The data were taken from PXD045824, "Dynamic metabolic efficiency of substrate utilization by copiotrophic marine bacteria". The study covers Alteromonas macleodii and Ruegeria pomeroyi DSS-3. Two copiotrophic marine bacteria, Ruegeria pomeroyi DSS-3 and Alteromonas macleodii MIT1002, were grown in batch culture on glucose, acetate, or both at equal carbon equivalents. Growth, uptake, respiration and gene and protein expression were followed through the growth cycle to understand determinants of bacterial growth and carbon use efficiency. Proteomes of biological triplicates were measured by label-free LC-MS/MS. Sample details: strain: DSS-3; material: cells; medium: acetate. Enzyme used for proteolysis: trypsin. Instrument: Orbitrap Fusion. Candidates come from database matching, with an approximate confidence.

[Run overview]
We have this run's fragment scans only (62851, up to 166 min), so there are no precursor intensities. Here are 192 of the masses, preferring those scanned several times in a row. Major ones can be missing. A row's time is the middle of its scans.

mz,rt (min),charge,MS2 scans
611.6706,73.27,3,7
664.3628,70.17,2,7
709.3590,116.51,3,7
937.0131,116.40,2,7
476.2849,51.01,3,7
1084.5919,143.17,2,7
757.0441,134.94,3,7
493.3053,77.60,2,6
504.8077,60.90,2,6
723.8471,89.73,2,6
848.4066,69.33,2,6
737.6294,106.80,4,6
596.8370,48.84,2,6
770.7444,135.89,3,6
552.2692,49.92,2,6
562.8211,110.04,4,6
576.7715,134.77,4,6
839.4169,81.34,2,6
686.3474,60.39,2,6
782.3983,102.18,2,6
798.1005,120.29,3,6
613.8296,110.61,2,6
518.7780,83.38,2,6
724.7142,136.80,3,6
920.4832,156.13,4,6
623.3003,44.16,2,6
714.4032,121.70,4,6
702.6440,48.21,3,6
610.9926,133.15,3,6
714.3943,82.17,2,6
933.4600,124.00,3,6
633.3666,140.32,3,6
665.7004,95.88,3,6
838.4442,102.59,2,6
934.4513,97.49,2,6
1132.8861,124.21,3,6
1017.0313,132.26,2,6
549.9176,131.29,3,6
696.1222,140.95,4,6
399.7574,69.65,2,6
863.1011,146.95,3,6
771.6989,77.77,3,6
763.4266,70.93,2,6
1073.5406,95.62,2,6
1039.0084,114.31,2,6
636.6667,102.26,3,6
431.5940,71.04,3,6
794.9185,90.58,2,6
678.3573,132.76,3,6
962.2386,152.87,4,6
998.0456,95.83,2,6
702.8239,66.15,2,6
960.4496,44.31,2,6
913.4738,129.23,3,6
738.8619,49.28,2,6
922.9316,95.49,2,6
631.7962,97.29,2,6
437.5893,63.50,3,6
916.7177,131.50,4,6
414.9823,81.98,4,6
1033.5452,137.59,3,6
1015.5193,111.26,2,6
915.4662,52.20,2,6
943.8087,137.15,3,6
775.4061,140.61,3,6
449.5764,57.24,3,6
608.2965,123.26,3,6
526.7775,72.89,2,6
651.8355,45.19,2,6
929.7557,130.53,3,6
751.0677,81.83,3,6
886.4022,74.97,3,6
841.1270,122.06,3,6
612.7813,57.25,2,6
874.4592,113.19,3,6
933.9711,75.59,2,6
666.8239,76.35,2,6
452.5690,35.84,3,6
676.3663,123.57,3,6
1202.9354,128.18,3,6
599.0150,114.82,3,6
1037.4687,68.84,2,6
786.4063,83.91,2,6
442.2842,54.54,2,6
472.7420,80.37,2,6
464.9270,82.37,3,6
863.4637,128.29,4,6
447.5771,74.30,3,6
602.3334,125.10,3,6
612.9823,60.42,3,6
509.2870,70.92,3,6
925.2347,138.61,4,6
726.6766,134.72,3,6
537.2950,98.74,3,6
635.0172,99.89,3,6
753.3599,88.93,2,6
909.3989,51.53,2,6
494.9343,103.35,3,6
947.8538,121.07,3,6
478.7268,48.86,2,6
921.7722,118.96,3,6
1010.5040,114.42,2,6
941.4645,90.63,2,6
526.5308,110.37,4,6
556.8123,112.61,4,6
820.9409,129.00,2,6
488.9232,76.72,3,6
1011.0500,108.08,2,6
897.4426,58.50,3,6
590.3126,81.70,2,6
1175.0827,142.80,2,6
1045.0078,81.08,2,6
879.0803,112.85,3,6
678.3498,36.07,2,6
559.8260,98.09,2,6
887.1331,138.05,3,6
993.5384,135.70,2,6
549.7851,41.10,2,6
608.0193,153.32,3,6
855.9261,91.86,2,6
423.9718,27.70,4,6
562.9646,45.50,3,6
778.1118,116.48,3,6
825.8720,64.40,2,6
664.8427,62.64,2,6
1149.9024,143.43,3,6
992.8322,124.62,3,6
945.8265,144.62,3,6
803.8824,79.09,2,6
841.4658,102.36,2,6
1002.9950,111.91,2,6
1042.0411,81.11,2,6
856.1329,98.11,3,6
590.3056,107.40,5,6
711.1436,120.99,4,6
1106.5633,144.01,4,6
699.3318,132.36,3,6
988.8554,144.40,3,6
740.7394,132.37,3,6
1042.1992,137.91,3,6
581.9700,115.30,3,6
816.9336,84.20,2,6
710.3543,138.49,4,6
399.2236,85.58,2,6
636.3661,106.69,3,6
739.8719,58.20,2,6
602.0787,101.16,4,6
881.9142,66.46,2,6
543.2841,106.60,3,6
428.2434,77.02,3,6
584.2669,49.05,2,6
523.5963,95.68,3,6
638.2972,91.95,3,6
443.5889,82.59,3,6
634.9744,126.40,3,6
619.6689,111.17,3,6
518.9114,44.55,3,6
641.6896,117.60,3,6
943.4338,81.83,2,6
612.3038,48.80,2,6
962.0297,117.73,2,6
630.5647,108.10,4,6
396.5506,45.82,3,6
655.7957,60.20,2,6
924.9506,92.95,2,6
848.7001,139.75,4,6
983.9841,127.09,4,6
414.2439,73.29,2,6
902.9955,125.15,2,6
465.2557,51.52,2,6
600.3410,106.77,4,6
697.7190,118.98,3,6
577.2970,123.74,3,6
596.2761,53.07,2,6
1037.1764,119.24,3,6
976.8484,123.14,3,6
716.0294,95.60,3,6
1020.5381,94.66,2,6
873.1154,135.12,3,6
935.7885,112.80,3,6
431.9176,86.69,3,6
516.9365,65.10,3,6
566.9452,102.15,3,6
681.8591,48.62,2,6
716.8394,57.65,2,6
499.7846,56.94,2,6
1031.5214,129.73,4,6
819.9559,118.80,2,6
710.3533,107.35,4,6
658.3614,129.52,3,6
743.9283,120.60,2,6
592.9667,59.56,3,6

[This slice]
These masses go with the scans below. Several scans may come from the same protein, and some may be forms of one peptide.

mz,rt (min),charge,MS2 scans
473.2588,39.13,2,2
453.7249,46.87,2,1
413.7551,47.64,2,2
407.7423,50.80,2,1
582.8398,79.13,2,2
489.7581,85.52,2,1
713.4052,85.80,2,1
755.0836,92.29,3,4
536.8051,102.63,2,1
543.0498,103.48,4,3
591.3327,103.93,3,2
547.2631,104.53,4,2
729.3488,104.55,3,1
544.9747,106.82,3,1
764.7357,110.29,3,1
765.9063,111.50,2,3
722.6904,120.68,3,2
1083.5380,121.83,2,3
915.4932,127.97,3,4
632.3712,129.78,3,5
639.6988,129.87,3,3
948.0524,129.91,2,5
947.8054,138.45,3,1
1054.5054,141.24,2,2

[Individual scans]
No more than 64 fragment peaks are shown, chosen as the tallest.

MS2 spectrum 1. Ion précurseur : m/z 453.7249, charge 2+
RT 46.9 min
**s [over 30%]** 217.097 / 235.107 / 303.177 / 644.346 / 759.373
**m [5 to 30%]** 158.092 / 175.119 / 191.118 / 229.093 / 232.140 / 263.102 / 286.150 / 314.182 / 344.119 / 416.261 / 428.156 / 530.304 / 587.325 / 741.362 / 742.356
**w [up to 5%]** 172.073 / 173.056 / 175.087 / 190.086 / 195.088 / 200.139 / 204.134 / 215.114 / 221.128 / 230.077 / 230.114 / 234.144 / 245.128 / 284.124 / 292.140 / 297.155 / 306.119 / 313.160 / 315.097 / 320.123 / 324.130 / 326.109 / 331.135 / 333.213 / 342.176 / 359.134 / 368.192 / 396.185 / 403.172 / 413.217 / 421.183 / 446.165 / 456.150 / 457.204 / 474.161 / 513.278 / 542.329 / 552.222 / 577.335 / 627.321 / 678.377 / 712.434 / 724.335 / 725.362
Peaks accounted for: 158.092 y1-NH3, 172.073 int GN, 173.056 int DG, 175.119 y1, 215.114 y2-NH3, 229.093 int GGN, 230.077 int DGG, 232.140 y2, 235.107 a2, 263.102 b2, 286.150 y3-NH3, 303.177 y3, 320.123 b3, 342.176 int GGNI, 344.119 int DGGN, 359.134 b4-H2O, 416.261 y4, 474.161 b5-NH3, 513.278 y5-NH3, 530.304 y5, 587.325 y6, 627.321 y7-NH3, 644.346 y7, 741.362 y8-H2O, 759.373 y8
Peptide: FDGGNIAGR
Match confidence: confident
Runners-up: none close

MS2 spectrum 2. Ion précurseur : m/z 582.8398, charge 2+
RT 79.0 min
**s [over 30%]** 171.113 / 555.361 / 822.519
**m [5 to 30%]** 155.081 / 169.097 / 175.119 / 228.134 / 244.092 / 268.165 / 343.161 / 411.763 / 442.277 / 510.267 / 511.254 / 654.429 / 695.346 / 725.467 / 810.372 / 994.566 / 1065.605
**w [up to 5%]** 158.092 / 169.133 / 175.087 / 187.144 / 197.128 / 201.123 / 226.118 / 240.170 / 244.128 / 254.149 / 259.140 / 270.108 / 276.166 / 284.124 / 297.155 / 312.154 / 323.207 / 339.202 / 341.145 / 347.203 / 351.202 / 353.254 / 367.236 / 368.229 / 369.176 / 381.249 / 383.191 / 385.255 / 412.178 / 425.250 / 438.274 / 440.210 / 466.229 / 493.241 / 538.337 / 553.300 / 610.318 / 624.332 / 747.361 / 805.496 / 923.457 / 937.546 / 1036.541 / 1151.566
Peaks accounted for: 158.092 y1-NH3, 169.097 int PA, 171.113 b2, 175.119 y1, 228.134 b3, 244.092 int AGD, 268.165 int PAV, 270.108 int GDP, 284.124 int DPA, 341.145 int AGDP, 343.161 b4, 367.236 int VLGP, 368.229 y3-NH3, 381.249 int PAVL, 383.191 int DPAV, 385.255 y3, 411.763 y8^2, 425.250 y4-NH3, 438.274 int PAVLG, 440.210 b5, 442.277 y4, 493.241 b6-H2O, 511.254 b6, 538.337 y5-NH3, 555.361 y5, 610.318 b7, 654.429 y6, 725.467 y7, 805.496 y8-NH3, 822.519 y8, 937.546 y9, 994.566 y10, 1065.605 y11
Peptide: VAGDPAVLGPLR
Match confidence: confident
Runners-up: none close
Further peaks fit a co-eluting peptide: PGPVDKDLLDNAYATR, 3+, precursor 582.30. Ions: 155.081 b2, 276.166 y2, 347.203 y3, 351.202 b4, 466.229 b5, 510.267 y4, 695.346 y6, 810.372 y7, 923.457 y8, 1036.541 y9, 1151.566 y10

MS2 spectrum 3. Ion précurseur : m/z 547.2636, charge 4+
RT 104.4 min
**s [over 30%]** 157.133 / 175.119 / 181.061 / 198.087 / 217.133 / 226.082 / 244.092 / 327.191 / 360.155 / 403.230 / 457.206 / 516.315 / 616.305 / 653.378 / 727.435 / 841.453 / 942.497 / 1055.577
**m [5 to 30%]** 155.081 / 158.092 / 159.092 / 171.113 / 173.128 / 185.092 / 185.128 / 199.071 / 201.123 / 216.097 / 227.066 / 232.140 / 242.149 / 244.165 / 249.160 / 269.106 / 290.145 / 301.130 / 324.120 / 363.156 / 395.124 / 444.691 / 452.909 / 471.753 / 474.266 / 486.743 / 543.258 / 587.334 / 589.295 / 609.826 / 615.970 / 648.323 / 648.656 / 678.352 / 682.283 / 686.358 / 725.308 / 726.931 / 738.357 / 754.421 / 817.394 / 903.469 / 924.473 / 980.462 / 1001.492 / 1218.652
Peaks accounted for: 158.092 y1-NH3, 175.119 y1, 216.097 a2, 226.082 b2-H2O, 227.066 b2-NH3, 244.092 b2, 269.106 int MH, 290.145 y2, 301.130 int HY, 324.120 b3-NH3, 327.191 y5^2, 360.155 int PFD, 403.230 y3, 457.206 int DPPF, 471.753 y8^2, 516.315 y4, 609.826 y10^2, 615.970 y15^3, 648.323 y16^3, 648.656 y16^3 iso1, 653.378 y5, 678.352 y11^2, 682.283 b6-H2O, 725.308 int PPFDMH, 754.421 y6, 841.453 y7, 942.497 y8, 1055.577 y9, 1218.652 y10
Peptide: QDPPFDMHYITSTHLLDR
Match confidence: confident
Runners-up: none close

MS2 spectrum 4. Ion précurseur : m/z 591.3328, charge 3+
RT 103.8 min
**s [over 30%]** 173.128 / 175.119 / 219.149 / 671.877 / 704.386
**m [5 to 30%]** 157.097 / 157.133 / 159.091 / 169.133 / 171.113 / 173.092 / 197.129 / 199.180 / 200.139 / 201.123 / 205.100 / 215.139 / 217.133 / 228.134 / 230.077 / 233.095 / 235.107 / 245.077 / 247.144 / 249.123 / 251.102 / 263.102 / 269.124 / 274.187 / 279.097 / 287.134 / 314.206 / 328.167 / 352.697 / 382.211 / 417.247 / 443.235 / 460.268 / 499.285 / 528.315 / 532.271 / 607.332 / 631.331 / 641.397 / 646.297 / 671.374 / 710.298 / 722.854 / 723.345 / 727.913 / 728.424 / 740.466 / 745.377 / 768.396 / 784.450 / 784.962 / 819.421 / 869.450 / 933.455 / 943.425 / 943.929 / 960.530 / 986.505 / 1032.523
Peaks accounted for: 159.091 imm W, 175.119 y1, 269.124 int GQT-H2O, 274.187 y2, 287.134 int GQT, 314.206 int TLV, 352.697 y5^2, 443.235 y3-NH3, 460.268 y3, 528.315 b5, 607.332 y4, 641.397 b6, 704.386 y5, 740.466 b7, 819.421 y6, 933.455 y7, 1032.523 y8
Peptide: LKGQTLVVNDPFWVR
Match confidence: confident
Runners-up: none close
Further peaks fit a co-eluting peptide: MPVFDEAITHVDLER, 3+, precursor 591.29. Ions: 328.167 b3, 417.247 y3, 532.271 y4, 768.396 y6, 869.450 y7

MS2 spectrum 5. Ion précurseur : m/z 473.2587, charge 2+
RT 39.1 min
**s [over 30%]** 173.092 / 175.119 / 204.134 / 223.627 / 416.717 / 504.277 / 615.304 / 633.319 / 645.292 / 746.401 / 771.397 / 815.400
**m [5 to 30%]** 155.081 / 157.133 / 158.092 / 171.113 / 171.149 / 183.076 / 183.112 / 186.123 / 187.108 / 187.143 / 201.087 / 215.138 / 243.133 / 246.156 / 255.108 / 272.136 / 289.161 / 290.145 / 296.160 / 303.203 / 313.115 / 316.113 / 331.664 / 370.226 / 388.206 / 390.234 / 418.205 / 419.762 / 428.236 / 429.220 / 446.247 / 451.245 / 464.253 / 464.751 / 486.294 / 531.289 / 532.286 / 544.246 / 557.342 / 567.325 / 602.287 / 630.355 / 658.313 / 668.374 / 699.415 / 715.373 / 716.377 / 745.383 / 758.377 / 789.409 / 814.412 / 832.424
Peaks accounted for: 158.092 y1-NH3, 171.113 b2, 175.119 y1, 272.136 y2-H2O, 290.145 y2, 331.664 y5^2, 388.206 y6^2, 416.717 y7^2, 428.236 y3-H2O, 429.220 y3-NH3, 446.247 y3, 464.253 p-H2O^2, 464.751 p-H2O^2 iso1, 544.246 y4-NH3, 645.292 y5-NH3, 758.377 y6-NH3, 771.397 b7, 814.412 y7-H2O, 815.400 y7-NH3, 832.424 y7
Peptide: IGLTDRDR
Match confidence: confident
Runners-up: none close

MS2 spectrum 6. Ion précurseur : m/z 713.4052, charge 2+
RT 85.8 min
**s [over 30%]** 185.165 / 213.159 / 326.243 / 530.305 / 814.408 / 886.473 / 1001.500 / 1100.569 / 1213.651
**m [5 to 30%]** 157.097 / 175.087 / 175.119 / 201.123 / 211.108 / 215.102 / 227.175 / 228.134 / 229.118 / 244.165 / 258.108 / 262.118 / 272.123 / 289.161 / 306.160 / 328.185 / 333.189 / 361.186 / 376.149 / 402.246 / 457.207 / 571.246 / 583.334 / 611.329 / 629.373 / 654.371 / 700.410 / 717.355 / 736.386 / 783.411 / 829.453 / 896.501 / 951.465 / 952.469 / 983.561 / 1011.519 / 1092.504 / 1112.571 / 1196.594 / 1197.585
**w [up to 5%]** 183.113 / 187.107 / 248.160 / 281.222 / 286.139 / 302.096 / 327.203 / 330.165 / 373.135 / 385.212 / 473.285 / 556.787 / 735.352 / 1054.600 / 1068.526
Peaks accounted for: 157.097 int VG, 175.119 y1, 185.165 a2, 187.107 int VD-CO, 213.159 b2, 215.102 int VD, 227.175 int IL, 228.134 int IN, 258.108 int GEA, 272.123 int VDG, 289.161 y2, 302.096 int DGE, 326.243 b3, 328.185 int LVD, 373.135 int DGEA, 402.246 y3, 473.285 y4, 530.305 y5, 629.373 y6, 700.410 y7, 829.453 y8, 886.473 y9, 896.501 b9, 1001.500 y10, 1100.569 y11, 1213.651 y12
Peptide: VILVDGEAVGAINR
Match confidence: confident
Runners-up: none close

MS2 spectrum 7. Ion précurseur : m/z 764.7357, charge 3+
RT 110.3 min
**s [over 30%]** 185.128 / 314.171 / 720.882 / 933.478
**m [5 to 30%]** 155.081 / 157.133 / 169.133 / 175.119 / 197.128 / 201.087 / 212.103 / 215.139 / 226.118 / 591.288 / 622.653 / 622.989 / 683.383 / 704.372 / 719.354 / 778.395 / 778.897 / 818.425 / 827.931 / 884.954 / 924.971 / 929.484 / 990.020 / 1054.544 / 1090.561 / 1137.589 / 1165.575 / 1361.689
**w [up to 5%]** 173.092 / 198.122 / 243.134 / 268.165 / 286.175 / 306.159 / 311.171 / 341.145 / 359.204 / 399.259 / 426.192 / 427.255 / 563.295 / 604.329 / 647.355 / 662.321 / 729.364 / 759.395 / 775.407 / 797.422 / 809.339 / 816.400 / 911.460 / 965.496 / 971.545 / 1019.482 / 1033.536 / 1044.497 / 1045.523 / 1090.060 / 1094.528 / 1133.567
Peaks accounted for: 157.133 a2, 173.092 int TA, 175.119 y1, 185.128 b2, 201.087 int AE, 212.103 int PN, 215.139 int EL-CO, 243.134 int EL, 286.175 a3, 311.171 int PNV, 314.171 b3, 399.259 a4, 427.255 b4, 647.355 y12^2, 720.882 y13^2, 729.364 int PNVDFR, 778.395 y14^2, 778.897 y14^2 iso1, 827.931 y15^2, 884.954 y16^2, 924.971 y17-NH3^2, 933.478 y17^2, 965.496 y9-H2O, 990.020 y18^2, 1054.544 y19^2, 1090.060 y20^2, 1090.561 y20^2 iso1, 1137.589 y11
Peptide: LAELPNVDFRPGTATSSLFTR
Match confidence: confident
Runners-up: none close
Further peaks fit a co-eluting peptide: GPAPENLHIPVAEFVDENTIK, 3+, precursor 764.06. Ions: 155.081 b2, 226.118 b3, 604.329 y5, 719.354 y6, 816.400 b8, 818.425 y7, 929.484 b9, 1094.528 y9, 1165.575 y10, 1361.689 y12

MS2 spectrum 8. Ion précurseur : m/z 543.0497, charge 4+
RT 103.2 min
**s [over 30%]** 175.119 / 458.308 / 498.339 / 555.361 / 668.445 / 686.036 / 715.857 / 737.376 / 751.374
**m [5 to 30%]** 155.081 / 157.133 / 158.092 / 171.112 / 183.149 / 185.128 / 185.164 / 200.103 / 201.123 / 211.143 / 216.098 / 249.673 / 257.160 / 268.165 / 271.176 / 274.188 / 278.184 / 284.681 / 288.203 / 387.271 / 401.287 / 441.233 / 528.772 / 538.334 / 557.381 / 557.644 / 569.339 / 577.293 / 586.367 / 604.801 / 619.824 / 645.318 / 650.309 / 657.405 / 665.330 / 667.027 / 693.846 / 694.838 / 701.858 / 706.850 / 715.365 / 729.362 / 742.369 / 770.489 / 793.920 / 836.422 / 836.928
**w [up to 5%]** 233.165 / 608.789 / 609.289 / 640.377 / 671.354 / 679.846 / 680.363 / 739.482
Peaks accounted for: 155.081 int GP, 157.133 int AI-CO, 158.092 y1-NH3, 171.112 b2, 175.119 y1, 183.149 int PL-CO, 185.128 int AI, 211.143 int PL, 249.673 y4^2, 268.165 int IGP, 271.176 y2-NH3, 278.184 y5^2, 288.203 y2, 401.287 y3, 498.339 y4, 528.772 b9^2, 538.334 y5-NH3, 555.361 y5, 665.330 b11^2, 667.027 y17^3, 668.445 y6, 686.036 y18^3, 706.850 b12-H2O^2, 715.857 b12^2, 739.482 y7, 742.369 b13-H2O^2, 751.374 b13^2, 836.422 b15^2, 836.928 b15^2 iso1
Peptide: IGLTDRDREIC[+57.0215]TAIGPLLR
Match confidence: confident
Runners-up: none close

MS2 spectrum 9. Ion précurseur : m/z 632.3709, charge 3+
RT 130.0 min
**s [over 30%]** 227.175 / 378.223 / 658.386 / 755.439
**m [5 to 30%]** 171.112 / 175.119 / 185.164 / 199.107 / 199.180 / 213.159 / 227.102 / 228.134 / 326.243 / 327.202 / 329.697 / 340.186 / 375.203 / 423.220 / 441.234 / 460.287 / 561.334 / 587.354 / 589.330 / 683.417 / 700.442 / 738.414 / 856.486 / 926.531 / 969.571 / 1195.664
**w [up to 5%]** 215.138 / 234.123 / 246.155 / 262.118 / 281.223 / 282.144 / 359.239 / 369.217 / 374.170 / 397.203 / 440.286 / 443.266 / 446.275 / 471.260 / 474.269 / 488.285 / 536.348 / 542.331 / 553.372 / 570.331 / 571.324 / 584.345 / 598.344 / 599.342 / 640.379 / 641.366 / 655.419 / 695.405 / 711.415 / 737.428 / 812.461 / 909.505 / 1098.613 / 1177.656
Peaks accounted for: 171.112 int TP-CO, 175.119 y1, 185.164 int LV-CO, 199.107 int TP, 199.180 a2, 213.159 int LV, 215.138 int LT, 227.102 int PE, 227.175 b2, 228.134 int LN, 234.123 int NF-CO, 246.155 y2, 262.118 int NF, 326.243 b3, 327.202 int VLN, 329.697 y6^2, 340.186 int PEL, 359.239 y3, 369.217 y7-H2O^2, 374.170 int FPE, 375.203 int LNF, 378.223 y7^2, 440.286 int LVLN, 441.234 int PELT, 460.287 y4, 474.269 int VLNF, 536.348 b5-NH3, 553.372 b5, 561.334 y5, 589.330 y11-H2O^2, 640.379 y6-H2O, 641.366 y6-NH3, 658.386 y6, 683.417 b6-NH3, 700.442 b6, 737.428 y7-H2O, 738.414 y7-NH3, 755.439 y7, 856.486 y8, 909.505 b8-NH3, 926.531 b8, 969.571 y9, 1098.613 y10, 1177.656 y11-H2O, 1195.664 y11
Peptide: LLVLNFPELTPPTTIAR
Match confidence: confident
Runners-up: none close

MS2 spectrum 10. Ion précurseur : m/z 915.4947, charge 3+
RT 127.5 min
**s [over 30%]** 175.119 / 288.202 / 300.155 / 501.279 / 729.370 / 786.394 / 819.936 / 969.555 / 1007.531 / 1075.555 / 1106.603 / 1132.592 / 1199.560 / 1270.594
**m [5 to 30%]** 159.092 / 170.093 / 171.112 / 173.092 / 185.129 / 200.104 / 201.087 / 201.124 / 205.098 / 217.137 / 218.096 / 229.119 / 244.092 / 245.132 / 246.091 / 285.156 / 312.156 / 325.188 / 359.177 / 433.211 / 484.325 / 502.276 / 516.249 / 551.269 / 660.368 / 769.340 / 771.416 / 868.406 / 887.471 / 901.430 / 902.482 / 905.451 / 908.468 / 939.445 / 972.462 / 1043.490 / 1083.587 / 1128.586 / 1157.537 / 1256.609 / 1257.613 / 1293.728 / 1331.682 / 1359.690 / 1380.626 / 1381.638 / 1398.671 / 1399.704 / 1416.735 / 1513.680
Peaks accounted for: 175.119 y1, 185.129 b2, 285.156 int GLN, 288.202 y2, 660.368 y6, 771.416 b8, 819.936 y16^2, 905.451 y8, 908.468 b9, 1007.531 b10, 1075.555 y10, 1106.603 b11, 1257.613 y12-NH3, 1331.682 y13
Peptide: IALMAEAAHVVPPIGAQGLNMSLGDLR
Match confidence: probable
Runners-up: none close
Further peaks fit a co-eluting peptide: NMITGAAQMDGAILVVNAADGPMPQTR, 3+, precursor 914.78. Ions: 246.091 b2, 359.177 b3, 501.279 y4, 729.370 y6, 786.394 y7, 972.462 y9, 1043.490 y10, 1157.537 y11, 1256.609 y12

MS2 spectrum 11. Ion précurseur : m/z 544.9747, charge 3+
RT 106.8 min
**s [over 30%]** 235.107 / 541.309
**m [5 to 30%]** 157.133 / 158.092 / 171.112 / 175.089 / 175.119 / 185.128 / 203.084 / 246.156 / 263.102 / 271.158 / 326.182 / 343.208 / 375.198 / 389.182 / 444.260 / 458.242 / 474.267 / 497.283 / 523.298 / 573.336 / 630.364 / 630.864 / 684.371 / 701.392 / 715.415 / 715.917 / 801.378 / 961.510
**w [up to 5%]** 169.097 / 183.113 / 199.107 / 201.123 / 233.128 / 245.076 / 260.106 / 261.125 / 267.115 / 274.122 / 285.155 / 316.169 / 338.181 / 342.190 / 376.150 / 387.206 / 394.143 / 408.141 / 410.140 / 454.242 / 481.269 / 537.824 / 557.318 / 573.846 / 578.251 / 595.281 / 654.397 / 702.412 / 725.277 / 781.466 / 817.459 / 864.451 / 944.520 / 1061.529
Peaks accounted for: 158.092 y1-NH3, 175.089 a2, 175.119 y1, 203.084 b2, 260.106 b3, 285.155 int GLN, 537.824 y9^2, 630.364 y11^2, 630.864 y11^2 iso1, 715.415 y13^2, 715.917 y13^2 iso1, 781.466 y7-NH3
Peptide: AMGLNALYSLAPVRR at M+1
Match confidence: probable
Runners-up: none close

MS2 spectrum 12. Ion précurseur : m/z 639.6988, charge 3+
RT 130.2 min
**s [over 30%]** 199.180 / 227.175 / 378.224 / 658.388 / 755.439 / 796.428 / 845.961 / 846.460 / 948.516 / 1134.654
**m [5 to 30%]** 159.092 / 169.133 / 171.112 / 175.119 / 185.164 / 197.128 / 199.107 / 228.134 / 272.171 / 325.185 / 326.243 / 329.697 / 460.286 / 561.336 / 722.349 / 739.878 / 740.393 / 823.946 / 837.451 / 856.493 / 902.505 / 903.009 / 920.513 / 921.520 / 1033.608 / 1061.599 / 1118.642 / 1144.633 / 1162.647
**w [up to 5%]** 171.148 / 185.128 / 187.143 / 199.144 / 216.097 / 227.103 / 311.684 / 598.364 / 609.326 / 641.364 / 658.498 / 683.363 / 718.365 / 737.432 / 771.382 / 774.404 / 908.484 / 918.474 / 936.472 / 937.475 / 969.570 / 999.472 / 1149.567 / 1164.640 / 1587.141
Compared with scan 9, this peptide measures about 21.98 Da heavier. The peaks in common include that scan's y4, y5, y6, y6^2, y7, y7^2, y8 and y9. Moved by the same mass: scan 9's b8 to 948.516.
Peaks accounted for: 171.112 int TP-CO, 175.119 y1, 185.128 int IA, 199.107 int TP, 199.180 a2, 227.175 b2, 228.134 int LN, 326.243 b3, 329.697 y6^2, 378.224 y7^2, 460.286 y4, 561.336 y5, 609.326 y11^2, 641.364 y6-NH3, 658.388 y6, 737.432 y7-H2O, 739.878 y13^2, 755.439 y7, 796.428 y14^2, 837.451 y15-NH3^2, 845.961 y15^2, 846.460 y15^2 iso1, 856.493 y8, 902.505 y16^2, 903.009 y16^2 iso1, 948.516 b8, 969.570 y9, 1033.608 a9, 1061.599 b9, 1134.654 a10, 1144.633 b10-H2O, 1162.647 b10
Peptide: LLVLNFPELTPPTTIAR plus a sodium ion in place of a proton (+21.982 Da), site not determined
Match confidence: probable
Runners-up: none close

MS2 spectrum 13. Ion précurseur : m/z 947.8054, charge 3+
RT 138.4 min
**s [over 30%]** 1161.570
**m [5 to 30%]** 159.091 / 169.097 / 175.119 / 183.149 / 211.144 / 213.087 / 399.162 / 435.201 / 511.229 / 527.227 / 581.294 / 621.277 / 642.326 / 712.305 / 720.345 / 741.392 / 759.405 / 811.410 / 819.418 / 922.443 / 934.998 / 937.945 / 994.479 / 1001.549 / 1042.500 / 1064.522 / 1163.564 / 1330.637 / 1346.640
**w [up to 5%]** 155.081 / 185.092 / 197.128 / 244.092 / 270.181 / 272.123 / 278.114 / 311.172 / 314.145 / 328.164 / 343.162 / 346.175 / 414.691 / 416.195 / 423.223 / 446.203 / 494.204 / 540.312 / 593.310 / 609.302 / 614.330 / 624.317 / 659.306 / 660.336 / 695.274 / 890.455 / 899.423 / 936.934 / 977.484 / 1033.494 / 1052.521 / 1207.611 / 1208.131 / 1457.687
Peaks accounted for: 155.081 int GP, 159.091 imm W, 175.119 y1, 183.149 int PL-CO, 185.092 int PS, 197.128 int VP, 211.144 int PL, 213.087 int PD, 270.181 int AVV, 272.123 int PSS, 314.145 int QGQ, 328.164 int PFT-H2O, 343.162 int PSSA, 346.175 int PFT, 423.223 int PLPD, 435.201 y3, 446.203 b5, 527.227 int PDWQ, 581.294 y10^2, 609.302 int PLPDW, 621.277 y4, 642.326 b7-H2O, 660.336 b7, 712.305 int PDWQGQ, 720.345 y5, 741.392 b8-H2O, 759.405 b8, 819.418 y6, 890.455 y7, 936.934 y16^2, 977.484 y8, 1033.494 y18-NH3^2, 1064.522 y9, 1161.570 y10, 1346.640 y12, 1457.687 y13-NH3
Peptide: SGGPFTLVPLPDWQGQPSSAVVWMER
Match confidence: confident
Runners-up: none close

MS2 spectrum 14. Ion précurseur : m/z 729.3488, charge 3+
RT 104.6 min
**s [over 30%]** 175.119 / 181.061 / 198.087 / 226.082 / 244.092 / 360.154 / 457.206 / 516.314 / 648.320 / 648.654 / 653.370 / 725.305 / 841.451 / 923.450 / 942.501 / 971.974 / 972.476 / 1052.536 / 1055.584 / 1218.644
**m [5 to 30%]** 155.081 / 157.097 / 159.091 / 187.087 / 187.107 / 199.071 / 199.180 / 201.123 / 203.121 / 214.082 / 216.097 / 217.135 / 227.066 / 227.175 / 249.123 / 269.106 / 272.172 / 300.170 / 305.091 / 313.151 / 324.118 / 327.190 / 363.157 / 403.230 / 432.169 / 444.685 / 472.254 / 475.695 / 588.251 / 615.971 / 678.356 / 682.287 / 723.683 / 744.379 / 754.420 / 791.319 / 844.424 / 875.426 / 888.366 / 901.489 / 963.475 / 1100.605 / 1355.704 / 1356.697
The same neutral mass as scan 3, at another charge and at about the same time. The peaks in common include scan 3's y6, y7, y8, y9, y10, y11^2, y15^3 and y16^3.
Peaks accounted for: 175.119 y1, 199.180 int LL-CO, 216.097 a2, 226.082 b2-H2O, 227.066 b2-NH3, 227.175 int LL, 244.092 b2, 269.106 int MH, 313.151 a3, 324.118 b3-NH3, 327.190 y5^2, 360.154 int PFD, 403.230 y3, 432.169 int MHY, 457.206 int DPPF, 475.695 b8-H2O^2, 516.314 y4, 588.251 int PPFDM, 615.971 y15^3, 648.320 y16^3, 648.654 y16^3 iso1, 653.370 y5, 678.356 y11^2, 682.287 b6-H2O, 725.305 int PPFDMH, 754.420 y6, 791.319 int PFDMHY, 841.451 y7, 923.450 y15^2, 942.501 y8, 971.974 y16^2, 972.476 y16^2 iso1, 1055.584 y9, 1218.644 y10, 1355.704 y11, 1356.697 y11 iso1
Peptide: QDPPFDMHYITSTHLLDR
Match confidence: confident
Runners-up: none close

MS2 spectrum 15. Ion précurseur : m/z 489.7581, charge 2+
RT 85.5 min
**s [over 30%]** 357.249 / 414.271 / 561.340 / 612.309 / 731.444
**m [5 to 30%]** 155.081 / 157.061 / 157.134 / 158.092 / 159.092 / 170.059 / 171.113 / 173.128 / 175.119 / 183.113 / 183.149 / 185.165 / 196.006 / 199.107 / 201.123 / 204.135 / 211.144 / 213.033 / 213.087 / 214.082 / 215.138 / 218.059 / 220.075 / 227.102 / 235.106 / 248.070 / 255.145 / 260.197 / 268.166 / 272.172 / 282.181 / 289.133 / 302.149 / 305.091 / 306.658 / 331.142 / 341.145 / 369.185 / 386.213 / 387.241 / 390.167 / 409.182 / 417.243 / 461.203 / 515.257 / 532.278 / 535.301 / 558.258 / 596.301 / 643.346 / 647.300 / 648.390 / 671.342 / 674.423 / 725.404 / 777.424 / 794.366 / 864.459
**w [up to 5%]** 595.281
Peaks accounted for: 220.075 a2, 248.070 b2, 260.197 y2, 268.166 int GPL, 302.149 int FGP, 305.091 b3, 331.142 int C[+57.0215]GL, 357.249 y3, 414.271 y4, 561.340 y5, 674.423 y6, 731.444 y7
Peptide: SC[+57.0215]GLFGPLK
Match confidence: confident
Runners-up: none close

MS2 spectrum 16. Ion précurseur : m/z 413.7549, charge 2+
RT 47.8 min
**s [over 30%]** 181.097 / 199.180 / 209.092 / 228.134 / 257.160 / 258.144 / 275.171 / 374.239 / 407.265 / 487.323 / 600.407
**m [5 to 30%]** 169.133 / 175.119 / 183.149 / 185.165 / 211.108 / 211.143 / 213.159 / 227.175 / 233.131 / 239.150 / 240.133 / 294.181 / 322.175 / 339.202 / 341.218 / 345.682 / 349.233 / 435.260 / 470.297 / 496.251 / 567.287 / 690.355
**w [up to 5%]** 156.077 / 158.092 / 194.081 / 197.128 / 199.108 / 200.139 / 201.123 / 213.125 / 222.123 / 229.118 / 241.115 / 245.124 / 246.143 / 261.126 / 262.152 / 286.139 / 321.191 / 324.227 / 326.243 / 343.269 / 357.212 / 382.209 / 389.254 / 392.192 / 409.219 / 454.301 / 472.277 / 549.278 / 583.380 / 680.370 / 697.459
Peaks accounted for: 183.149 int PL-CO, 185.165 int IV-CO, 199.108 a2, 199.180 int LI-CO, 200.139 int VQ-CO, 209.092 b2-H2O, 211.143 int PL, 213.159 int IV, 227.175 int LI, 228.134 int VQ, 257.160 y2-H2O, 258.144 y2-NH3, 275.171 y2, 322.175 b3-H2O, 324.227 int PLI, 326.243 int LIV, 341.218 int IVQ, 349.233 y6^2, 357.212 y3-NH3, 374.239 y3, 435.260 b4-H2O, 454.301 int LIVQ, 470.297 y4-NH3, 487.323 y4, 583.380 y5-NH3, 600.407 y5, 697.459 y6
Peptide: EPLIVQK
Match confidence: confident
Runners-up: none close

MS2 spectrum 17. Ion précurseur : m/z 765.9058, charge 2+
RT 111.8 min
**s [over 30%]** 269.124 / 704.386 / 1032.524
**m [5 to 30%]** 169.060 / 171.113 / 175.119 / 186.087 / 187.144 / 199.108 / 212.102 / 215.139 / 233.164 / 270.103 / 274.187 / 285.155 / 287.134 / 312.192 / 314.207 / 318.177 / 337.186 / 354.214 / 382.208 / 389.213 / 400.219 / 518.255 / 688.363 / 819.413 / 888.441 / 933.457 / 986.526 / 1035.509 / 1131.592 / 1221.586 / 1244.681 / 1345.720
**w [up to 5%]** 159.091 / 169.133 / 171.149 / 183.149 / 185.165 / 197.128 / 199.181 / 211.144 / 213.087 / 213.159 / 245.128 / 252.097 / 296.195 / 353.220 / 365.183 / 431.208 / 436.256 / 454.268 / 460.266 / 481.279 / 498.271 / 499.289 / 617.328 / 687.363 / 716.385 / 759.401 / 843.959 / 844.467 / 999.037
Relative to scan 4, this peptide measures about 241.18 Da lighter. Recurring here: that scan's y1, y2, y3, y5, y6, y7 and y8. Moved by the same mass: scan 4's b5 to 287.134 (b3 here), b6 to 400.219 (b4 here), b7 to 499.289 (b5 here).
Peaks accounted for: 159.091 imm W, 169.060 b2-NH3, 175.119 y1, 185.165 int LV-CO, 186.087 b2, 187.144 int TL-CO, 197.128 int TL-H2O, 213.087 int DP, 213.159 int LV, 215.139 int TL, 245.128 int PF, 269.124 b3-H2O, 274.187 y2, 287.134 b3, 296.195 int TLV-H2O, 314.207 int TLV, 382.208 b4-H2O, 400.219 b4, 431.208 int PFW, 460.266 y3, 481.279 b5-H2O, 499.289 b5, 687.363 y5-NH3, 704.386 y5, 819.413 y6, 933.457 y7, 1032.524 y8, 1131.592 y9, 1244.681 y10, 1345.720 y11
Peptide: GQTLVVNDPFWVR
Match confidence: confident
Runners-up: none close
Further peaks fit a co-eluting peptide: TPLWFGDVVEAGGGK, 2+, precursor 766.89. Ions: 199.108 b2, 312.192 b3, 318.177 y4, 389.213 y5, 498.271 b4, 518.255 y6, 617.328 y7, 888.441 y10, 1035.509 y11, 1221.586 y12

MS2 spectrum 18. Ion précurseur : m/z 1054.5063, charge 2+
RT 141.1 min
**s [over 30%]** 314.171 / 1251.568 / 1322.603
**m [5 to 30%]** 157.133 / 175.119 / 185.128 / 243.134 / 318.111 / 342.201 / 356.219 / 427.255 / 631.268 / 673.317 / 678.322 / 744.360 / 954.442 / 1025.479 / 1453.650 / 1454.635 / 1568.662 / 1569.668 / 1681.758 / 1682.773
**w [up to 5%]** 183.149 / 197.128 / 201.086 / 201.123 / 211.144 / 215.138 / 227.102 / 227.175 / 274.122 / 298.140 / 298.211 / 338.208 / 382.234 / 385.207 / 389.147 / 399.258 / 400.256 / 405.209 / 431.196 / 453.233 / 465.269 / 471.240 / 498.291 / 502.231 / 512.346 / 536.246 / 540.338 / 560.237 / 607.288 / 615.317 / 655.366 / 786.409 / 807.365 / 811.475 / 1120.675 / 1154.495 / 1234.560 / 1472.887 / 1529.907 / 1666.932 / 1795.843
Peaks accounted for: 157.133 a2, 175.119 y1, 185.128 b2, 201.086 int EA, 215.138 int LE-CO, 227.102 int PE, 227.175 int LL, 243.134 int LE, 274.122 int AAM, 298.140 int APE, 314.171 b3, 318.111 int DMA, 338.208 int LEL-H2O, 342.201 int LLD, 356.219 int LEL, 399.258 a4, 405.209 y3, 427.255 b4, 431.196 int LDMA, 512.346 a5, 536.246 y4, 540.338 b5, 607.288 y5, 655.366 b6, 678.322 y6, 786.409 b7, 807.365 y7, 954.442 y8, 1025.479 y9, 1251.568 y11, 1322.603 y12, 1453.650 y13, 1568.662 y14, 1569.668 y14 iso1, 1681.758 y15, 1682.773 y15 iso1
Peptide: ALELLDMAPEAFEAAMTER
Match confidence: confident
Runners-up: none close

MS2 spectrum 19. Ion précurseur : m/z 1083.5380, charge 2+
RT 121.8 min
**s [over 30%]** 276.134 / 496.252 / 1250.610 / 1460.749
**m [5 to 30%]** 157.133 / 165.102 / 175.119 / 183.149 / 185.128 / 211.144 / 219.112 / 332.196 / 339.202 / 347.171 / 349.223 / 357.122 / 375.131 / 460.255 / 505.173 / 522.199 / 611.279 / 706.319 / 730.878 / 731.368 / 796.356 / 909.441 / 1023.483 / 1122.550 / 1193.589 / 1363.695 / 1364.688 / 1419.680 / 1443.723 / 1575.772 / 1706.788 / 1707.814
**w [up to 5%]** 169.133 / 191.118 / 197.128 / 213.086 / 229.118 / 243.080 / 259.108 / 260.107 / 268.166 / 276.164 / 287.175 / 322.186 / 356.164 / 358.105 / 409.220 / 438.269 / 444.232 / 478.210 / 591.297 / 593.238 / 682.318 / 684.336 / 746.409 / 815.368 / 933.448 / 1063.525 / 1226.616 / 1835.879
Peaks accounted for: 157.133 a2, 175.119 y1, 183.149 int PI-CO, 185.128 b2, 191.118 int AF-CO, 211.144 int PI, 213.086 int DP, 219.112 int AF, 260.107 int QM, 268.166 int PIG, 276.134 int FQ, 322.186 y2, 332.196 b3, 339.202 int PIGA, 347.171 int AFQ, 375.131 int QMD, 409.220 y3, 438.269 int PIGAV, 460.255 b4, 478.210 int AFQM, 496.252 y4, 522.199 int FQMD, 591.297 b5, 611.279 y5, 682.318 y6, 706.319 b6, 730.878 y14^2, 796.356 y7, 909.441 y8, 1023.483 y9, 1122.550 y10, 1193.589 y11, 1250.610 y12, 1363.695 y13, 1364.688 y13 iso1, 1443.723 y14-NH3, 1460.749 y14, 1575.772 y15
Peptide: IAFQMDPIGAVNINADSSFR
Match confidence: confident
Runners-up: none close

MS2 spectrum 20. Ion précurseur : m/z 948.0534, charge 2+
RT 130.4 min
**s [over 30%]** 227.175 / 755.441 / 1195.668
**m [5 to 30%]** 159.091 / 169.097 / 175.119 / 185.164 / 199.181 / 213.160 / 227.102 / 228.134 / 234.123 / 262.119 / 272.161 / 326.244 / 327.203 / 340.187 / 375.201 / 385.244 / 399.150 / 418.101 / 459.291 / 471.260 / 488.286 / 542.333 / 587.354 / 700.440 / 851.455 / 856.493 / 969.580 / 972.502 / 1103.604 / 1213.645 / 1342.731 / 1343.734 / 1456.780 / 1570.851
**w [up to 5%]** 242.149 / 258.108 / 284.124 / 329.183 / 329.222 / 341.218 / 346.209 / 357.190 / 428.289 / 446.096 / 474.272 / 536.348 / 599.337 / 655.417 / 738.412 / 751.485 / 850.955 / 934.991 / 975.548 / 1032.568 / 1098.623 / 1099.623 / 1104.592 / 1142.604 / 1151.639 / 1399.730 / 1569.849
Same neutral mass as scan 9, in a different charge state and at about the same time. Shared peaks include that scan's b3, b6, y1, y7, y8, y9, y10 and y11.
Peaks accounted for: 175.119 y1, 185.164 int LV-CO, 199.181 a2, 213.160 int LV, 227.102 int PE, 227.175 b2, 228.134 int LN, 234.123 int NF-CO, 262.119 int NF, 326.244 b3, 327.203 int VLN, 340.187 int PEL, 375.201 int LNF, 474.272 int VLNF, 536.348 b5-NH3, 700.440 b6, 738.412 y7-NH3, 755.441 y7, 856.493 y8, 969.580 y9, 1098.623 y10, 1099.623 y10 iso1, 1195.668 y11, 1342.731 y12, 1343.734 y12 iso1, 1456.780 y13, 1569.849 y14, 1570.851 y14 iso1
Peptide: LLVLNFPELTPPTTIAR
Match confidence: confident
Runners-up: none close

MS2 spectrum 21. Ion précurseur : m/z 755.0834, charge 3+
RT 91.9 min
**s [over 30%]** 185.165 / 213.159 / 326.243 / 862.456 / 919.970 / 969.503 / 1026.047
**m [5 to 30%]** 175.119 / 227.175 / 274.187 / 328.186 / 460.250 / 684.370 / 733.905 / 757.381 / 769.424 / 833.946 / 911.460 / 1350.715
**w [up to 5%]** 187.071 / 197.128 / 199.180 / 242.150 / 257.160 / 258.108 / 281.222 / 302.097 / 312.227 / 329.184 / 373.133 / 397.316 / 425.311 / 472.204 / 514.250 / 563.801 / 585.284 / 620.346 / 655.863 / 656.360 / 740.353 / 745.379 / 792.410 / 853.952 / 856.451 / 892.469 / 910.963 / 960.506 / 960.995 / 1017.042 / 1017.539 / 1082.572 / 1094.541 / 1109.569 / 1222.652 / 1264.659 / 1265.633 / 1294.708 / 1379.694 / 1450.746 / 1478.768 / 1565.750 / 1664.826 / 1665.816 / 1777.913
Compared with scan 6, this peptide measures about 837.43 Da heavier. Shared peaks include scan 6's b2, b3 and y1.
Peaks accounted for: 175.119 y1, 185.165 a2, 187.071 int GE, 197.128 int VP, 199.180 int IL-CO, 213.159 b2, 227.175 int IL, 242.150 int GAI, 257.160 y2-NH3, 258.108 int GEA, 274.187 y2, 302.097 int DGE, 326.243 b3, 328.186 int LVD, 373.133 int DGEA, 397.316 a4, 425.311 b4, 460.250 y4, 563.801 y10^2, 620.346 y11^2, 655.863 y12^2, 656.360 y12^2 iso1, 684.370 y13^2, 733.905 y14^2, 740.353 y7-NH3, 757.381 y7, 769.424 y15^2, 833.946 y16^2, 856.451 y8, 862.456 y17^2, 910.963 y18-H2O^2, 911.460 y18-NH3^2, 919.970 y18^2, 960.506 y19-H2O^2, 960.995 y19-NH3^2, 969.503 y19^2, 1017.042 y20-H2O^2, 1017.539 y20-NH3^2, 1026.047 y20^2, 1109.569 y10-NH3, 1222.652 y11-NH3, 1350.715 y13-NH3
Peptide: VILVDGEAVGAINRVPAEGEVR
Match confidence: confident
Runners-up: none close

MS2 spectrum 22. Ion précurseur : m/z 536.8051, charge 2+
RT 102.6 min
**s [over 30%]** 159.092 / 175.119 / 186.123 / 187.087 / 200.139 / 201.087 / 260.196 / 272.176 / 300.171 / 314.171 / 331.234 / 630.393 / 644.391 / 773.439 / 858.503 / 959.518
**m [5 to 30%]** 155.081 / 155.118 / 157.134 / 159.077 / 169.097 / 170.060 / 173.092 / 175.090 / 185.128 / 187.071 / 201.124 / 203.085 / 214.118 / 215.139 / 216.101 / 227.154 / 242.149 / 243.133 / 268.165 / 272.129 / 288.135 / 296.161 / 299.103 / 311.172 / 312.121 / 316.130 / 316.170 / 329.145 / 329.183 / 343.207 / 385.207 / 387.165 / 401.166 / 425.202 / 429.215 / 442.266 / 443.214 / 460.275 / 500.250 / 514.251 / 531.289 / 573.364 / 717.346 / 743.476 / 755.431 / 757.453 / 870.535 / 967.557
Peaks accounted for: 159.092 imm W, 260.196 y2, 272.176 a2, 296.161 int EAI-H2O, 300.171 b2, 311.172 int EAK-H2O, 314.171 int EAI, 329.183 int EAK, 331.234 y3, 385.207 int AIEA, 387.165 int WEA, 429.215 b3, 442.266 y4-H2O, 443.214 int EAIE, 460.275 y4, 500.250 b4, 573.364 y5, 644.391 y6, 755.431 y7-H2O, 773.439 y7, 959.518 y8
Peptide: IWEAIEAKL
Match confidence: confident
Runners-up: none close
Further peaks fit a co-eluting peptide: NVDLGALLTR, 2+, precursor 536.31. Ions: 175.119 y1, 214.118 b2, 329.145 b3, 630.393 y6, 743.476 y7, 858.503 y8

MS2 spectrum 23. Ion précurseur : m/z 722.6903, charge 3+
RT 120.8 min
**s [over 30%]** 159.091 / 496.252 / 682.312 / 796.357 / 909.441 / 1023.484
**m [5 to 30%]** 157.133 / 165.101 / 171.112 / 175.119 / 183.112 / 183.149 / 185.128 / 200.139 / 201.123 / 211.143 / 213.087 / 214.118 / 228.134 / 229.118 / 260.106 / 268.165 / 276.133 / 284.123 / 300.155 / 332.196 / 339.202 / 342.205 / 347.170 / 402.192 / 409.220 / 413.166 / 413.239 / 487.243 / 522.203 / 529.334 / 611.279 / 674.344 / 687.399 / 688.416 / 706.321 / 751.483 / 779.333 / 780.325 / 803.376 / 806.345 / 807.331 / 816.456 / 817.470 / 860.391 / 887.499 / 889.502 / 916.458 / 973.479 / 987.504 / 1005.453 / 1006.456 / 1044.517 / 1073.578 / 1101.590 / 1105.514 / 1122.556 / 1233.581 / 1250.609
The same neutral mass as scan 19, in a different charge state. Shared peaks include scan 19's y4, y5, y6, y7, y8, y9, y10 and y12.
Peaks accounted for: 157.133 a2, 171.112 int IG, 175.119 y1, 183.149 int PI-CO, 185.128 b2, 200.139 int NI-CO, 211.143 int PI, 213.087 int DP, 214.118 int VN, 228.134 int NI, 260.106 int QM, 268.165 int PIG, 276.133 int FQ, 332.196 b3, 339.202 int PIGA, 347.170 int AFQ, 409.220 y3, 496.252 y4, 522.203 int FQMD, 611.279 y5, 682.312 y6, 706.321 b6, 779.333 y7-NH3, 796.357 y7, 803.376 b7, 909.441 y8, 916.458 b8, 973.479 b9, 1006.456 y9-NH3, 1023.484 y9, 1044.517 b10, 1122.556 y10, 1233.581 y12-NH3, 1250.609 y12
Peptide: IAFQMDPIGAVNINADSSFR
Match confidence: confident
Runners-up: none close

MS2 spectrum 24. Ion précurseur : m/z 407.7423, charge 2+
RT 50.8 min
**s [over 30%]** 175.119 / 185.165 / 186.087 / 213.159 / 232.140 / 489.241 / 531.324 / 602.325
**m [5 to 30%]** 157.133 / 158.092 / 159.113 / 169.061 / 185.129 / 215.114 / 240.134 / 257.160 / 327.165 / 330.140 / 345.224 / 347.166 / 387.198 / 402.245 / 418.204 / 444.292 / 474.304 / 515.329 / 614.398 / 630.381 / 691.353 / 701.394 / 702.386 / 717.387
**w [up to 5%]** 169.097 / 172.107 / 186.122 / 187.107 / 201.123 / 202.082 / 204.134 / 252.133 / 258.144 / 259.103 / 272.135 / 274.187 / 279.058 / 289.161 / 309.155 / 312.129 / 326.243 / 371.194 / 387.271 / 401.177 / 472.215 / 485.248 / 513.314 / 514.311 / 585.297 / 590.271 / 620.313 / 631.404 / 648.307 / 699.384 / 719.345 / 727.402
Peaks accounted for: 157.133 int LA-CO, 158.092 y1-NH3, 175.119 y1, 185.129 int LA, 185.165 a2, 213.159 b2, 215.114 y2-NH3, 232.140 y2, 326.243 b3, 330.140 y3-NH3, 347.166 y3, 371.194 int LAAD, 401.177 y4-NH3, 418.204 y4, 472.215 y5-NH3, 489.241 y5, 585.297 y6-NH3, 602.325 y6, 701.394 y7
Peptide: LVLAADGR
Match confidence: confident
Runners-up: none close

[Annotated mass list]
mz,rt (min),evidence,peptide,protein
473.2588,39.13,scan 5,IGLTDRDR,gshB
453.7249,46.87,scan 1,FDGGNIAGR,gshB
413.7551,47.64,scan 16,EPLIVQK,gshB
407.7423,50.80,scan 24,LVLAADGR,"2-octaprenyl-6-methoxyphenol hydroxylase, putative (Q5LTP2)"
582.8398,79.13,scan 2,VAGDPAVLGPLR,gshB
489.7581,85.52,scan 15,SC[+57.0215]GLFGPLK,"2-octaprenyl-6-methoxyphenol hydroxylase, putative (Q5LTP2)"
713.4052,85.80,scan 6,VILVDGEAVGAINR,gshB
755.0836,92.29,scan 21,VILVDGEAVGAINRVPAEGEVR,gshB
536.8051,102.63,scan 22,IWEAIEAKL,gshB
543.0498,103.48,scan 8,IGLTDRDREIC[+57.0215]TAIGPLLR,gshB
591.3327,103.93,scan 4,LKGQTLVVNDPFWVR,gshB
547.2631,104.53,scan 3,QDPPFDMHYITSTHLLDR,gshB
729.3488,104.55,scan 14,QDPPFDMHYITSTHLLDR,gshB
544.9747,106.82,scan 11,AMGLNALYSLAPVRR at M+1,"2-octaprenyl-6-methoxyphenol hydroxylase, putative (Q5LTP2)"
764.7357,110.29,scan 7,LAELPNVDFRPGTATSSLFTR,"2-octaprenyl-6-methoxyphenol hydroxylase, putative (Q5LTP2)"
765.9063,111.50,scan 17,GQTLVVNDPFWVR,gshB
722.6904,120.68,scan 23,IAFQMDPIGAVNINADSSFR,gshB
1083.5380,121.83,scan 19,IAFQMDPIGAVNINADSSFR,gshB
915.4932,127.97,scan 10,IALMAEAAHVVPPIGAQGLNMSLGDLR,"2-octaprenyl-6-methoxyphenol hydroxylase, putative (Q5LTP2)"
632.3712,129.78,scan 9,LLVLNFPELTPPTTIAR,gshB
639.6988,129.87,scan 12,"LLVLNFPELTPPTTIAR and a sodium ion in place of a proton (+21.982 Da), position not fixed by the fragments",gshB
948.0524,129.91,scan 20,LLVLNFPELTPPTTIAR,gshB
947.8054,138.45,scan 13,SGGPFTLVPLPDWQGQPSSAVVWMER,"2-octaprenyl-6-methoxyphenol hydroxylase, putative (Q5LTP2)"
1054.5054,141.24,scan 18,ALELLDMAPEAFEAAMTER,"2-octaprenyl-6-methoxyphenol hydroxylase, putative (Q5LTP2)"

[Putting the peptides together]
- Scans 1, 2, 3, 4, 5, 6, 8, 9, 12, 14, 16, 17, 19, 20, 21, 22 and 23: 13 peptides of Glutathione synthetase (gshB, Q5LWE1). These scans cover residues 3-22, 61-72, 86-118, 124-140, 191-197, 209-230, 242-260 and 293-310 of its 310 residues.
- Scans 7, 10, 11, 13, 15, 18 and 24: 7 peptides of 2-octaprenyl-6-methoxyphenol hydroxylase, putative (SPO1371, Q5LTP2). These scans cover residues 126-146, 164-171, 213-238, 242-269, 292-318 and 374-388 of its 398 residues.